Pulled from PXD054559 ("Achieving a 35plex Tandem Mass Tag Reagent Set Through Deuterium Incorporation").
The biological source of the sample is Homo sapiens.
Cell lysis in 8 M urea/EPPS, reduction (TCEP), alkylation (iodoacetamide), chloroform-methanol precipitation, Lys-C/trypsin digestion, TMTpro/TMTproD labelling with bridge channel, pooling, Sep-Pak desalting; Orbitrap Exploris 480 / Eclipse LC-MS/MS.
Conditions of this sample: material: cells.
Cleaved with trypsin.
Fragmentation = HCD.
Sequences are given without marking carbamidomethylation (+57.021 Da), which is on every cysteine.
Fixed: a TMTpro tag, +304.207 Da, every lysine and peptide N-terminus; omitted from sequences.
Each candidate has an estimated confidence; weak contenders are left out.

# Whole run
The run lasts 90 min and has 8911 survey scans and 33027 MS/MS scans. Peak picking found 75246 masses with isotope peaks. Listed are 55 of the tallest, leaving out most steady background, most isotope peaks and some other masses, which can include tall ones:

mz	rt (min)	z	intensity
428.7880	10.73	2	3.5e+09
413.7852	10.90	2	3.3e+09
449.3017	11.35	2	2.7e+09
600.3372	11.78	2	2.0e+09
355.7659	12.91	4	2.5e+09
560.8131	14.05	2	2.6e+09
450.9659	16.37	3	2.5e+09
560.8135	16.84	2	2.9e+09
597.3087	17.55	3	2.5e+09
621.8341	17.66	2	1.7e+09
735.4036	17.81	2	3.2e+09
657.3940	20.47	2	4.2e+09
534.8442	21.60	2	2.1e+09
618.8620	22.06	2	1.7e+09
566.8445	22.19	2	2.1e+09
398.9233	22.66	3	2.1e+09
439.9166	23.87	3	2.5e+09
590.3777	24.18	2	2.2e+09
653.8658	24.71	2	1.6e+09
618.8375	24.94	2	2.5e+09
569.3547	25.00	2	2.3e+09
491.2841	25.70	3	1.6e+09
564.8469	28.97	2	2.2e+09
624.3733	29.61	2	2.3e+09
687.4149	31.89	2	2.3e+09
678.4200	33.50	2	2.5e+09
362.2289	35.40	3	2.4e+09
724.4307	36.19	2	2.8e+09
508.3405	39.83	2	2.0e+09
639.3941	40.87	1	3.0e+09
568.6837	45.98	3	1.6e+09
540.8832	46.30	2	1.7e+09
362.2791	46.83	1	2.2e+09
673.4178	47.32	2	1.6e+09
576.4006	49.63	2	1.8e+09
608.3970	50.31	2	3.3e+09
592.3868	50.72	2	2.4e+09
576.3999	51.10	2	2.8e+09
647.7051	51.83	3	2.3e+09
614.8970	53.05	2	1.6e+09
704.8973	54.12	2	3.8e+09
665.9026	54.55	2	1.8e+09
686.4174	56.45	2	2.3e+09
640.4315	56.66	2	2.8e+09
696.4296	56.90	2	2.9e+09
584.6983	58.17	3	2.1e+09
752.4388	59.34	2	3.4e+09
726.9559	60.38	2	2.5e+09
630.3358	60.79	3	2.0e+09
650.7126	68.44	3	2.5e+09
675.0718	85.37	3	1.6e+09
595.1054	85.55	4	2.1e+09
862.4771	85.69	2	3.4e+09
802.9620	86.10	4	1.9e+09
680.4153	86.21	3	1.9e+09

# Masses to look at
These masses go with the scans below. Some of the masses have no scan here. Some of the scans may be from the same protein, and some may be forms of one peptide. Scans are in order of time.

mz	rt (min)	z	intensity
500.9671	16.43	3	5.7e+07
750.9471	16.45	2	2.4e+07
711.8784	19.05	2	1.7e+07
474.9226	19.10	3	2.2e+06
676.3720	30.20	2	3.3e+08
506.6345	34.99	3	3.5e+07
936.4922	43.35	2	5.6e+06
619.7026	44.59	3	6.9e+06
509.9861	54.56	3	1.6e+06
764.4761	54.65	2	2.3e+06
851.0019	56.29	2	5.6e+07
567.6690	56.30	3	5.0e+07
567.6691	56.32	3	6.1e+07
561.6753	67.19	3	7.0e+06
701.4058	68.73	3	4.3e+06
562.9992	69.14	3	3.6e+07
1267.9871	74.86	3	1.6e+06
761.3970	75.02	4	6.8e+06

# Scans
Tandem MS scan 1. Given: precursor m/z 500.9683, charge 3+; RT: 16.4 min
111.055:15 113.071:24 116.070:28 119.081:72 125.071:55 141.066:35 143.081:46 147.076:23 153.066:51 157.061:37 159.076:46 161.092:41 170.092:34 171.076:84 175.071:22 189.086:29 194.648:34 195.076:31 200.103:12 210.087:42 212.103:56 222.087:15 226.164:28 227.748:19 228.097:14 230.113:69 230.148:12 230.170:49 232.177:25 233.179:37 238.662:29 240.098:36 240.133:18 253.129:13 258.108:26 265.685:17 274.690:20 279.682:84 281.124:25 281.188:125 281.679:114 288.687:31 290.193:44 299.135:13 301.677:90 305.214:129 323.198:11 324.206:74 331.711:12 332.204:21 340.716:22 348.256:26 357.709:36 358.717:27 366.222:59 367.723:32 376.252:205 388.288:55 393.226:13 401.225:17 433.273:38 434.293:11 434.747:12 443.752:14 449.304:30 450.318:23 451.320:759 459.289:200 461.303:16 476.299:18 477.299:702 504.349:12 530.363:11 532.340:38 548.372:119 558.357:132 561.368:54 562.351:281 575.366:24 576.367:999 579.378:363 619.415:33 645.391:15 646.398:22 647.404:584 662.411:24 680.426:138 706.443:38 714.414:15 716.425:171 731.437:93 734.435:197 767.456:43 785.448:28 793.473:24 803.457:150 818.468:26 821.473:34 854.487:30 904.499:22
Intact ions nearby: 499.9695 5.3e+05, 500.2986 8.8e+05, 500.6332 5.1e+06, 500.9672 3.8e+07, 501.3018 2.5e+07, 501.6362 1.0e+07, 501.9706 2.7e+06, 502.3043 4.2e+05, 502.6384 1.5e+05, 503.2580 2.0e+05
Likeliest peptide: ATVASSTQK
Est. probability: 0.99
Peaks accounted for:
141.066 int(AS-H2O)
147.076 int(SS-CO)
157.061 int(SS-H2O)
159.076 int(AS)
161.092 int(ST-CO)
171.076 int(ST-H2O)
175.071 int(SS)
189.086 int(ST)
212.103 int(TQ-H2O)
226.164 y1 2+
230.113 int(TQ)
281.679 y2-NH3 2+
290.193 y2 2+
305.214 cleaved tag
331.711 y3-H2O 2+
332.204 y3-NH3 2+
340.716 y3 2+
348.256 a1
376.252 b1
434.293 y1-NH3
449.304 a2
451.320 y1
459.289 b2-H2O
477.299 b2
548.372 a3
558.357 b3-H2O
561.368 y2-H2O
562.351 y2-NH3
576.367 b3
579.378 y2
647.404 b4
662.411 y3-H2O
680.426 y3
706.443 a5
716.425 b5-H2O
734.435 b5
767.456 y4
793.473 a6
803.457 b6-H2O
821.473 b6
854.487 y5
904.499 b7-H2O

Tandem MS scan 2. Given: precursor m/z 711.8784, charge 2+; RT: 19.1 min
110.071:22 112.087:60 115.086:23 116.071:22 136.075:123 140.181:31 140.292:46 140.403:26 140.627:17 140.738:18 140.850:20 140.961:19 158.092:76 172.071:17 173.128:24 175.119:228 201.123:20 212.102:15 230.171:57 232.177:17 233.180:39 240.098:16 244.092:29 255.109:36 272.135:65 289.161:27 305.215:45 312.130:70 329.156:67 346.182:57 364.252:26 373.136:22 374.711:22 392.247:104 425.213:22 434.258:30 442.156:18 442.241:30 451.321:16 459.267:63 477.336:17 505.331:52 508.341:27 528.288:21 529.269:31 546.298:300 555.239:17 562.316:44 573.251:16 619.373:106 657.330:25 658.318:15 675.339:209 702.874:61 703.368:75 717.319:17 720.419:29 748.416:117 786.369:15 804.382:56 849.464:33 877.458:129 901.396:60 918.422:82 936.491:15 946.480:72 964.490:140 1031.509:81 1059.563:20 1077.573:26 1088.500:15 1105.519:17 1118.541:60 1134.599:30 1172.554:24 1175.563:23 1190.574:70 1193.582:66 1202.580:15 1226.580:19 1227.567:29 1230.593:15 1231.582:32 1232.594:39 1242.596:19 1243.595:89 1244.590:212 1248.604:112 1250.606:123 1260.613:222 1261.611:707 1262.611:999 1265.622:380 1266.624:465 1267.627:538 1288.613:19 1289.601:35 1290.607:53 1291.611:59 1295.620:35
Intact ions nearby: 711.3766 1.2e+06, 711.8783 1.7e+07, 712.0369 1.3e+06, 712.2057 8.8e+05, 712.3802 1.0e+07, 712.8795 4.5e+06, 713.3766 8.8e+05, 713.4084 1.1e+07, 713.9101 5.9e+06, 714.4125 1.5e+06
Likeliest peptide: SLNEESLGNR
Est. probability: 0.99
Peaks accounted for:
112.087 immonium R-NH3
158.092 y1-NH3
175.119 y1
272.135 y2-NH3
289.161 y2
305.215 cleaved tag
329.156 y3-NH3
346.182 y3
364.252 a1
373.136 int(NEE)
392.247 b1
442.241 y4-NH3
459.267 y4
477.336 a2
505.331 b2
528.288 y5-H2O
529.269 y5-NH3
546.298 y5
619.373 b3
657.330 y6-H2O
658.318 y6-NH3
675.339 y6
702.874 prec-H2O 2+
703.368 prec-NH3 2+
720.419 a4
748.416 b4
786.369 y7-H2O
804.382 y7
849.464 a5
877.458 b5
901.396 y8-NH3
918.422 y8
936.491 a6
946.480 b6-H2O
964.490 b6
1031.509 y9
1059.563 b7-H2O
1077.573 b7
1134.599 b8

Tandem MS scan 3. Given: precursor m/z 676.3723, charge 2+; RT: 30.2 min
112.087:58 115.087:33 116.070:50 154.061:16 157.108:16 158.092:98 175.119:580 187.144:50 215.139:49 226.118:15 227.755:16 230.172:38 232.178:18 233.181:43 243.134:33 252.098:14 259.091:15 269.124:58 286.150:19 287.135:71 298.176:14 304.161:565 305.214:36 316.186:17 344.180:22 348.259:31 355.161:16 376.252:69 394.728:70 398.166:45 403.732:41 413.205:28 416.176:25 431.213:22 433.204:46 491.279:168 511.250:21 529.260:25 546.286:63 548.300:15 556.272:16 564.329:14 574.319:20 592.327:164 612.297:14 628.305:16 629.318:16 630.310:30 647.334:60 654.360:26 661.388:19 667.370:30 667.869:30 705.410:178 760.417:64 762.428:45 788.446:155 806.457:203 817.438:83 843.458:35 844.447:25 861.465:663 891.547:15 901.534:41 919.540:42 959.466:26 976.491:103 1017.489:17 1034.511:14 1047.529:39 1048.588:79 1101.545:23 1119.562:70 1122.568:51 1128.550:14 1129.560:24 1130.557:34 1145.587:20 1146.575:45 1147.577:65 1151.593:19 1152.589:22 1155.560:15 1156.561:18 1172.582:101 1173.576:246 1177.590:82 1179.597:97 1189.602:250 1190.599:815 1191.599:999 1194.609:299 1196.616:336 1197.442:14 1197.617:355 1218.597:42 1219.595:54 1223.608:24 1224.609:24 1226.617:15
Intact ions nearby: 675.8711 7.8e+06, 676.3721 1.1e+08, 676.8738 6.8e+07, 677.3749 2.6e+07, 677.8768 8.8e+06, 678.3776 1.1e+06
Likeliest peptide: ADTLTLEER
Est. probability: 0.99
Peaks accounted for:
112.087 immonium R-NH3
157.108 y1-H2O
158.092 y1-NH3
175.119 y1
187.144 int(TL-CO)
215.139 int(TL)
243.134 int(LE)
259.091 int(EE)
286.150 y2-H2O
287.135 y2-NH3
298.176 int(TLT-H2O)
304.161 y2
305.214 cleaved tag
316.186 int(TLT)
344.180 int(TLE)
348.259 a1
376.252 b1
416.176 y3-NH3
431.213 int(DTLT)
433.204 y3
491.279 b2
529.260 y4-NH3
546.286 y4
564.329 a3
574.319 b3-H2O
592.327 b3
629.318 y5-H2O
630.310 y5-NH3
647.334 y5
667.370 prec-H2O 2+
667.869 prec-H2O 2+ M+1
705.410 b4
760.417 y6
788.446 b5-H2O
806.457 b5
843.458 y7-H2O
844.447 y7-NH3
861.465 y7
891.547 a6
901.534 b6-H2O
919.540 b6
959.466 y8-NH3
976.491 y8
1048.588 b7

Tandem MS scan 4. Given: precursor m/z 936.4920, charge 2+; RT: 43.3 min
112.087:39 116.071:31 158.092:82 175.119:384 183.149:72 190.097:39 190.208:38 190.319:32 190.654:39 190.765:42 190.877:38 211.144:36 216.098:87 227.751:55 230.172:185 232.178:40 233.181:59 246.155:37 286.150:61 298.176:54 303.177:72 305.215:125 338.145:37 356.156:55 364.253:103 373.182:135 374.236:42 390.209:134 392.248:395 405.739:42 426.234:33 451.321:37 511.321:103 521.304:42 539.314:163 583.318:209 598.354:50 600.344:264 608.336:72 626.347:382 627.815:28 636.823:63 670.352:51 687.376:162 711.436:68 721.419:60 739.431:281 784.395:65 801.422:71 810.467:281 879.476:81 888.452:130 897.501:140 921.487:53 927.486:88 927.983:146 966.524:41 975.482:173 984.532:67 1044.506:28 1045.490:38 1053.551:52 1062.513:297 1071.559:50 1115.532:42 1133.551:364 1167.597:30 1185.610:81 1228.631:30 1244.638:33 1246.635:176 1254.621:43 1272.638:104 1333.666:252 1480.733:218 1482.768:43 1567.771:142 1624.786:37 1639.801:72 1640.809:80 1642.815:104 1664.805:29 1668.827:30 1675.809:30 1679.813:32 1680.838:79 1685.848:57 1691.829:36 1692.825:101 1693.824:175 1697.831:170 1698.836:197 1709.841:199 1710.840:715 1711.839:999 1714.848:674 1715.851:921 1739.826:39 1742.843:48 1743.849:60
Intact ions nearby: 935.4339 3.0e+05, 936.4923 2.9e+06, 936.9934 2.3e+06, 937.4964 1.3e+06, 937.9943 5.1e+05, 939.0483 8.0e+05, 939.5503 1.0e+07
Likeliest peptide: SFSLASSSNSPISQR
Est. probability: 0.99
Peaks accounted for:
112.087 immonium R-NH3
158.092 y1-NH3
175.119 y1
183.149 int(PI-CO)
211.144 int(PI)
216.098 int(SQ)
286.150 y2-NH3
298.176 int(SPI)
303.177 y2
305.215 cleaved tag
364.253 a1
373.182 y3-NH3
390.209 y3
392.248 b1
426.234 int(PISQ)
511.321 a2
521.304 b2-H2O
539.314 b2
583.318 y5-NH3
598.354 a3
600.344 y5
608.336 b3-H2O
626.347 b3
670.352 y6-NH3
687.376 y6
711.436 a4
721.419 b4-H2O
739.431 b4
784.395 y7-NH3
801.422 y7
810.467 b5
888.452 y8
897.501 b6
927.486 prec-H2O 2+
927.983 prec-NH3 2+
966.524 b7-H2O
975.482 y9
984.532 b7
1044.506 y10-H2O
1045.490 y10-NH3
1053.551 b8-H2O
1062.513 y10
1071.559 b8
1115.532 y11-H2O
1133.551 y11
1167.597 b9-H2O
1185.610 b9
1228.631 y12-H2O
1244.638 a10
1246.635 y12
1254.621 b10-H2O
1272.638 b10
1333.666 y13
1480.733 y14
1482.768 b12
1680.838 b14-NH3

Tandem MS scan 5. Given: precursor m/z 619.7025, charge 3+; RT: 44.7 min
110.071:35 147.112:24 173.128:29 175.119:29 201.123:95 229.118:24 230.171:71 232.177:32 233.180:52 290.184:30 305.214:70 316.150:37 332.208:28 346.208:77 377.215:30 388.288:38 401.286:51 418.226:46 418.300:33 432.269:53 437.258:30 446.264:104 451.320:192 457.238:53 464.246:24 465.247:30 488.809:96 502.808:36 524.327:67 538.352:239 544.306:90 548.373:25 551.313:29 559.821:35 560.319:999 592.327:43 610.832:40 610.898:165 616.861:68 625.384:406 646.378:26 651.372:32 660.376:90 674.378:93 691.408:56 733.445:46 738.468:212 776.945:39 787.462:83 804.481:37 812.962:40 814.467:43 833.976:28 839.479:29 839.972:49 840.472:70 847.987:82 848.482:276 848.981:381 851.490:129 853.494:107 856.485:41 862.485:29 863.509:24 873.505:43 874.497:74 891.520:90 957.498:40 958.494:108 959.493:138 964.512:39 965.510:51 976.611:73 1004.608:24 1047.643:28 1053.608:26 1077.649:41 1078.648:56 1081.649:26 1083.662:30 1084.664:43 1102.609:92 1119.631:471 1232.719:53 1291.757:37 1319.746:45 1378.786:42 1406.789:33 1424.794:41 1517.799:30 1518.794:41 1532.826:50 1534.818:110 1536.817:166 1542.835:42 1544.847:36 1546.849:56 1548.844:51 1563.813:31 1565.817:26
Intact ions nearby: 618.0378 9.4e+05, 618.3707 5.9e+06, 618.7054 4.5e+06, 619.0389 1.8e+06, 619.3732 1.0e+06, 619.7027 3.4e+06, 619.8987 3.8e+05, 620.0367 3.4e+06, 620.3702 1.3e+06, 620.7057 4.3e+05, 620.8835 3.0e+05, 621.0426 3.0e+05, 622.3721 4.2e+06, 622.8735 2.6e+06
Likeliest peptide: RTELSIDISSK
Est. probability: 0.99
Peaks accounted for:
173.128 int(LS-CO)
201.123 int(LS)
229.118 int(ID)
305.214 cleaved tag
316.150 int(SID)
346.208 b3 2+
437.258 b5-H2O 2+
446.264 b5 2+
451.320 y1
502.808 b6 2+
538.352 y2
551.313 b7-H2O 2+
560.319 b7 2+
616.861 b8 2+
625.384 y3
651.372 b9-H2O 2+
660.376 b9 2+
674.378 b3-NH3
691.408 b3
738.468 y4
787.462 b4-NH3
804.481 b4
853.494 y5
873.505 b5-H2O
874.497 b5-NH3
891.520 b5
976.611 a6
1004.608 b6
1053.608 y7
1102.609 b7-NH3
1119.631 b7
1232.719 b8
1291.757 a9
1319.746 b9
1378.786 y10-H2O
1406.789 b10

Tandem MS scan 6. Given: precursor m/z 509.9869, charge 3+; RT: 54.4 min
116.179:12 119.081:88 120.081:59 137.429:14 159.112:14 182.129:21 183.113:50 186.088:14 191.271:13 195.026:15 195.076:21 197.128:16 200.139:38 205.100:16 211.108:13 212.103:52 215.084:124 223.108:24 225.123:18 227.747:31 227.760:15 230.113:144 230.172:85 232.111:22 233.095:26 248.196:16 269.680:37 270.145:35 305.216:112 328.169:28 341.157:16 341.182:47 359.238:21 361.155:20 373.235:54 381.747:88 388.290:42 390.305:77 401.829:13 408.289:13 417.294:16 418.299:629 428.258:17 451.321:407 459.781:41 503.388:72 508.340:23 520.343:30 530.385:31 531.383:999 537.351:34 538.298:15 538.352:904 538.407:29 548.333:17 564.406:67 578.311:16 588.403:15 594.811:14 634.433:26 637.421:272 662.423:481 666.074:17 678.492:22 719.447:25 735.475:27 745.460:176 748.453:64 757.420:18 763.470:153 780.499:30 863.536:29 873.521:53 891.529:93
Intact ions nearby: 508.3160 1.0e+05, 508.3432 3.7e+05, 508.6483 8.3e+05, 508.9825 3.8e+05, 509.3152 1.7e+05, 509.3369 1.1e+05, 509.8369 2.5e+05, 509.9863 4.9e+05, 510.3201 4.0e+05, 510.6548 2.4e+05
Likeliest peptide: LIMTQVSK
Est. probability: 0.99
Peaks accounted for:
205.100 int(MT-CO)
212.103 int(TQ-H2O)
215.084 int(MT-H2O)
230.113 int(TQ)
233.095 int(MT)
269.680 y2 2+
305.216 cleaved tag
361.155 int(MTQ)
390.305 a1
418.299 b1
451.321 y1
503.388 a2
520.343 y2-H2O
531.383 b2
538.352 y2
634.433 a3
637.421 y3
662.423 b3
735.475 a4
745.460 b4-H2O
748.453 y4-NH3
763.470 b4
863.536 a5
873.521 b5-H2O
891.529 b5

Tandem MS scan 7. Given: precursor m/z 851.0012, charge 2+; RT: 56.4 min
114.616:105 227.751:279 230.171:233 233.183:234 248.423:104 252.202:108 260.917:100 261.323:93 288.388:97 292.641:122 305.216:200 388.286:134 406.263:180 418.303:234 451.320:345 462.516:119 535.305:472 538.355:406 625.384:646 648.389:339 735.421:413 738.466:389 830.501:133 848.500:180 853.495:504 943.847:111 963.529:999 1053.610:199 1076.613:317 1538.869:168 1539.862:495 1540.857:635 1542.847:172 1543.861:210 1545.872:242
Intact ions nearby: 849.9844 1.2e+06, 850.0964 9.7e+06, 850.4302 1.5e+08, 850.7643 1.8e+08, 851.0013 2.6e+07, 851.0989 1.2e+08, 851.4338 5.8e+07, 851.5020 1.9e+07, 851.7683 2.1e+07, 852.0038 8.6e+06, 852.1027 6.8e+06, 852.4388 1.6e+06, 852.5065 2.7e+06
Relative to scan 5, this peptide measures about 156.10 Da lighter. Shared peaks include that scan's y1, y2, y3, y4, y5 and y7. Shifted by that mass: that scan's b3 to 535.305 (b2 here), b4 to 648.389 (b3 here), b5 to 735.421 (b4 here), b6 to 848.500 (b5 here), b7 to 963.529 (b6 here).
Likeliest peptide: TELSIDISSK
Est. probability: 0.99
Peaks accounted for:
305.216 cleaved tag
406.263 b1
451.320 y1
535.305 b2
538.355 y2
625.384 y3
648.389 b3
735.421 b4
738.466 y4
830.501 b5-H2O
848.500 b5
853.495 y5
963.529 b6
1053.610 y7
1076.613 b7

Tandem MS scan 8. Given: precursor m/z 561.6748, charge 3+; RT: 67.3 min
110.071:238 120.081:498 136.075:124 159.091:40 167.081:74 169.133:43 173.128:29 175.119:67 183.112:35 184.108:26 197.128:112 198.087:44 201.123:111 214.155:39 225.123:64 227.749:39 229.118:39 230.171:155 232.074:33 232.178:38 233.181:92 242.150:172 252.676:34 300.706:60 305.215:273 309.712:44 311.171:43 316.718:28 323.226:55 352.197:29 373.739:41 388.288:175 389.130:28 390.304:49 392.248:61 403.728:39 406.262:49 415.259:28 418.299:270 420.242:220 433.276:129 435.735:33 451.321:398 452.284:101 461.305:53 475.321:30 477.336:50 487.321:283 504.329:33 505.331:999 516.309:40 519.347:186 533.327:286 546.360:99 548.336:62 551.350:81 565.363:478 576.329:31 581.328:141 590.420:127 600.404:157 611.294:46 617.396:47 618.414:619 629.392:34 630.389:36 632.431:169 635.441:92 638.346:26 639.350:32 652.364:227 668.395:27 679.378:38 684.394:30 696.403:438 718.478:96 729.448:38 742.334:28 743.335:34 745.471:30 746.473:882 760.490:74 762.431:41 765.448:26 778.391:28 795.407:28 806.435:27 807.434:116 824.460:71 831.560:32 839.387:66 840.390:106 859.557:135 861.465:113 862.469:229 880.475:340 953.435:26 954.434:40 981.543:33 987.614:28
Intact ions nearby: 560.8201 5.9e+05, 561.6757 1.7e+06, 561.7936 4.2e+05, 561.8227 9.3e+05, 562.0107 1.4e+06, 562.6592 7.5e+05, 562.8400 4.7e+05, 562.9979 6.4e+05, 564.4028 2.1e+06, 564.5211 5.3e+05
Likeliest peptide: LSIQLQMNK
Est. probability: 0.99
Peaks accounted for:
173.128 int(SI-CO)
183.112 int(SI-H2O)
201.123 int(SI)
214.155 int(IQ-CO)
242.150 int(IQ)
305.215 cleaved tag
390.304 a1
418.299 b1
451.321 y1
477.336 a2
487.321 b2-H2O
505.331 b2
548.336 y2-NH3
565.363 y2
590.420 a3
600.404 b3-H2O
618.414 b3
679.378 y3-NH3
696.403 y3
718.478 a4
729.448 b4-NH3
746.473 b4
807.434 y4-NH3
824.460 y4
831.560 a5
859.557 b5
987.614 b6

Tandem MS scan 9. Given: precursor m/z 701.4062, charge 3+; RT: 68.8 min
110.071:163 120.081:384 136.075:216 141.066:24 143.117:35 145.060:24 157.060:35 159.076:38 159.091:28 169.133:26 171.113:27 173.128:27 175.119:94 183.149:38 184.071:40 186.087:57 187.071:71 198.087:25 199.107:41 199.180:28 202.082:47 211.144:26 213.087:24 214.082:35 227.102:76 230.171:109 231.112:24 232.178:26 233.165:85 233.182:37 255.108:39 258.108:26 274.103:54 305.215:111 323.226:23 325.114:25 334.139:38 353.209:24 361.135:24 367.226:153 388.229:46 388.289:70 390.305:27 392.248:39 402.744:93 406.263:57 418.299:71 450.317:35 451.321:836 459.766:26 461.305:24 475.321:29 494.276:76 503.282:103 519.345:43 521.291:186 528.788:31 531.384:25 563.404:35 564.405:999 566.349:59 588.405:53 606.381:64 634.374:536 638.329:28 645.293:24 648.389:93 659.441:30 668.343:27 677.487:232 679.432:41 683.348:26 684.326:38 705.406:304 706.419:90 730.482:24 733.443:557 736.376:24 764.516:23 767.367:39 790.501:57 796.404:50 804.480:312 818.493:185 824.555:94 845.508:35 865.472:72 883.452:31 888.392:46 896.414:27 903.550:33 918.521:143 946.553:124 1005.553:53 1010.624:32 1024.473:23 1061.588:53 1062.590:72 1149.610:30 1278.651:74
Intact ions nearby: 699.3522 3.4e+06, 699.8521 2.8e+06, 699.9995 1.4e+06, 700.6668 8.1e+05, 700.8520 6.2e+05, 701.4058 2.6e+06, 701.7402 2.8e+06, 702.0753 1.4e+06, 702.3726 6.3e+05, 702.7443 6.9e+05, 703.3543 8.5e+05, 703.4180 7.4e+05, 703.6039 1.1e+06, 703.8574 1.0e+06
Likeliest peptide: SEIVANSSGEFILK
Est. probability: 0.99
Peaks accounted for:
120.081 immonium F
143.117 int(VA-CO)
145.060 int(SG)
159.076 int(GE-CO)
171.113 int(VA)
184.071 int(NS-H2O)
186.087 int(AN)
187.071 int(GE)
202.082 int(NS)
274.103 int(SGE)
305.215 cleaved tag
334.139 int(GEF)
361.135 int(SSGE)
392.248 b1
451.321 y1
503.282 b2-H2O
521.291 b2
564.405 y2
606.381 a3
634.374 b3
677.487 y3
733.443 b4
804.480 b5
824.555 y4
918.521 b6
1005.553 b7
1010.624 y6
1149.610 b9
1278.651 b10

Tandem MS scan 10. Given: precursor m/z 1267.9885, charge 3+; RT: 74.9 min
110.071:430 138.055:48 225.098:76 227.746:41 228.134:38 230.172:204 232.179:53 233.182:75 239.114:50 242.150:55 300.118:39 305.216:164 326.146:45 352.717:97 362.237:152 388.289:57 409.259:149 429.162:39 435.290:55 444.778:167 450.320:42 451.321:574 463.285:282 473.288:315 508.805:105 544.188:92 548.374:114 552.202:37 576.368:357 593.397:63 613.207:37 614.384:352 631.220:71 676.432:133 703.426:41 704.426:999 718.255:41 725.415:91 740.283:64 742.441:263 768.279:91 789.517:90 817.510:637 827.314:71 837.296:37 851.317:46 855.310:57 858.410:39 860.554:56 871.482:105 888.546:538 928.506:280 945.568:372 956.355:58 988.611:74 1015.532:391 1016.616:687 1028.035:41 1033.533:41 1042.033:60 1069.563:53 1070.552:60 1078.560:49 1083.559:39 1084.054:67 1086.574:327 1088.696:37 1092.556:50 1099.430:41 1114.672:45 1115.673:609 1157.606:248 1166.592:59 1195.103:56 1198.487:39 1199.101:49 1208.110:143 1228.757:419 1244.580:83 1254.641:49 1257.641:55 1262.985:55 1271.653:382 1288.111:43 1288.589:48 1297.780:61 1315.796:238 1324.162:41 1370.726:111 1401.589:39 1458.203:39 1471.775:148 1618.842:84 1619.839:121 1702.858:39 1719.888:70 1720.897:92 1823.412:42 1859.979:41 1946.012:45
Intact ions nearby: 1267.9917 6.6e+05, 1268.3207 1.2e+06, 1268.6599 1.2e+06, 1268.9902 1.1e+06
Likeliest peptide: GTLQLAGAVISPSDEDSHTFTVNAASGEQYK
Est. probability: 0.99
Peaks accounted for:
110.071 immonium H
225.098 int(SH)
228.134 int(GAV)
239.114 int(HT)
242.150 int(LQ)
300.118 int(PSD)
305.216 cleaved tag
326.146 int(SHT)
362.237 b1
429.162 int(PSDE)
435.290 a2
451.321 y1
463.285 b2
544.188 int(PSDED)
548.374 a3
576.368 b3
614.384 y2
631.220 int(PSDEDS)
676.432 a4
704.426 b4
725.415 y3-NH3
742.441 y3
789.517 a5
817.510 b5
860.554 a6
871.482 y4
888.546 b6
928.506 y5
945.568 b7
988.611 a8
1015.532 y6
1016.616 b8
1033.533 b18-NH3 2+
1042.033 b18 2+
1083.559 b19-H2O 2+
1084.054 b19-NH3 2+
1086.574 y7
1092.556 b19 2+
1115.673 b9
1157.606 y8
1208.110 b21-NH3 2+
1228.757 b10
1254.641 y9-NH3
1257.641 b22-NH3 2+
1271.653 y9
1297.780 b11-H2O
1315.796 b11
1370.726 y10
1471.775 y11
1618.842 y12
1619.839 y12 M+1
1702.858 y13-NH3
1719.888 y13
1720.897 y13 M+1
1946.012 b17

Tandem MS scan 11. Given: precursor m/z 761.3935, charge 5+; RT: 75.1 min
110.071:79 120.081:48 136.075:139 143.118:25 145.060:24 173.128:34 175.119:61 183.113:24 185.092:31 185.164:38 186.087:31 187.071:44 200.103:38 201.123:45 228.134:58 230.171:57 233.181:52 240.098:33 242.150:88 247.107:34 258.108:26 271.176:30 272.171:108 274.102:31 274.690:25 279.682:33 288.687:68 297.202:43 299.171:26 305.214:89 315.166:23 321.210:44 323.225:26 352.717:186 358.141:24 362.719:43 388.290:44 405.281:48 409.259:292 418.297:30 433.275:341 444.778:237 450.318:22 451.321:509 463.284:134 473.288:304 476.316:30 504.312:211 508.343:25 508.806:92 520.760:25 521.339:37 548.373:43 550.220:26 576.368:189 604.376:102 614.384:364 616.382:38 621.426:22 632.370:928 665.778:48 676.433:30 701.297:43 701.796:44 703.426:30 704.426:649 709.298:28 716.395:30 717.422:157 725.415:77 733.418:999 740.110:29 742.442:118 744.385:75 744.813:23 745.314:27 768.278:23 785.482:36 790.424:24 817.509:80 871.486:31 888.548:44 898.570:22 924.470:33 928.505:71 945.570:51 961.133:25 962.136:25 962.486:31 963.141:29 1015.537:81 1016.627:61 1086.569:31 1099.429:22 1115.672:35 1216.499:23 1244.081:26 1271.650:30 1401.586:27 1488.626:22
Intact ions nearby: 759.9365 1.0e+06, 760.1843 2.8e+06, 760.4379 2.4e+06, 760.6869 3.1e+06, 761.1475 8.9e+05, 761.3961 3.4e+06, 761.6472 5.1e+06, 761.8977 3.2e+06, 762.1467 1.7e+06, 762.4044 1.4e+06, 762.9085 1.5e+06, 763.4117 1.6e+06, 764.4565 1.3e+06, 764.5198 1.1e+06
Likeliest peptide: GTLQLAGAVISPSDEDSHTFTVNAASGEQYK isolated at M+1
Est. probability: 0.98
Peaks accounted for:
110.071 immonium H
120.081 immonium F
136.075 immonium Y
200.103 int(AGA)
228.134 int(GAV)
242.150 int(LAG)
274.102 int(SGE)
299.171 int(AGAV)
305.214 cleaved tag
315.166 int(TVN)
451.321 y1
463.284 b2
548.373 a3
576.368 b3
614.384 y2
676.433 a4
704.426 b4
725.415 y3-NH3
742.442 y3
817.509 b5
871.486 y4
888.548 b6
928.505 y5
945.570 b7
1015.537 y6
1086.569 y7
1115.672 b9
1244.081 y20 2+
1271.650 y9

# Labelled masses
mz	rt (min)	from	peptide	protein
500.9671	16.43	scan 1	ATVASSTQK	SEPTIN9
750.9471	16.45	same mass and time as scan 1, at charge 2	ATVASSTQK	SEPTIN9
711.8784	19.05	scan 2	SLNEESLGNR	EIF4B
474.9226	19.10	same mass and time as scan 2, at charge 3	SLNEESLGNR	EIF4B
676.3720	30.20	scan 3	ADTLTLEER	SEPTIN9
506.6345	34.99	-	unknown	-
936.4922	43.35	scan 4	SFSLASSSNSPISQR	OSBPL11
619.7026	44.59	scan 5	RTELSIDISSK	SEPTIN9
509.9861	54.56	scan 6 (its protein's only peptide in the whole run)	LIMTQVSK	GPC3 (rests on one peptide)
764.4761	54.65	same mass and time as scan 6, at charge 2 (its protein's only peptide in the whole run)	LIMTQVSK	GPC3 (rests on one peptide)
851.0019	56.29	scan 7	TELSIDISSK	SEPTIN9
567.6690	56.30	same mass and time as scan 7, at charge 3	TELSIDISSK	SEPTIN9
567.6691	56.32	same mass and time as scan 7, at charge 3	TELSIDISSK	SEPTIN9
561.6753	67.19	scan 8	LSIQLQMNK	SENP6
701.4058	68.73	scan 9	SEIVANSSGEFILK	SENP6
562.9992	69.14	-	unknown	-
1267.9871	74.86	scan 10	GTLQLAGAVISPSDEDSHTFTVNAASGEQYK	OSBPL11
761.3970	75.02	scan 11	GTLQLAGAVISPSDEDSHTFTVNAASGEQYK isolated at M+1	OSBPL11

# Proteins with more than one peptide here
- Scans 1, 3, 5 and 7: 4 peptides of Septin-9 (SEPTIN9, Q9UHD8). These scans cover residues 54-62, 107-117 and 446-454 of its 586 residues.
- Scans 4, 10 and 11: 2 peptides of Oxysterol-binding protein-related protein 11 (OSBPL11, Q9BXB4). These scans cover residues 104-134 and 172-186 of its 747 residues.
- Scans 8 and 9: 2 peptides of Sentrin-specific protease 6 (SENP6, Q9GZR1). These scans cover residues 74-87 and 517-525 of its 1112 residues.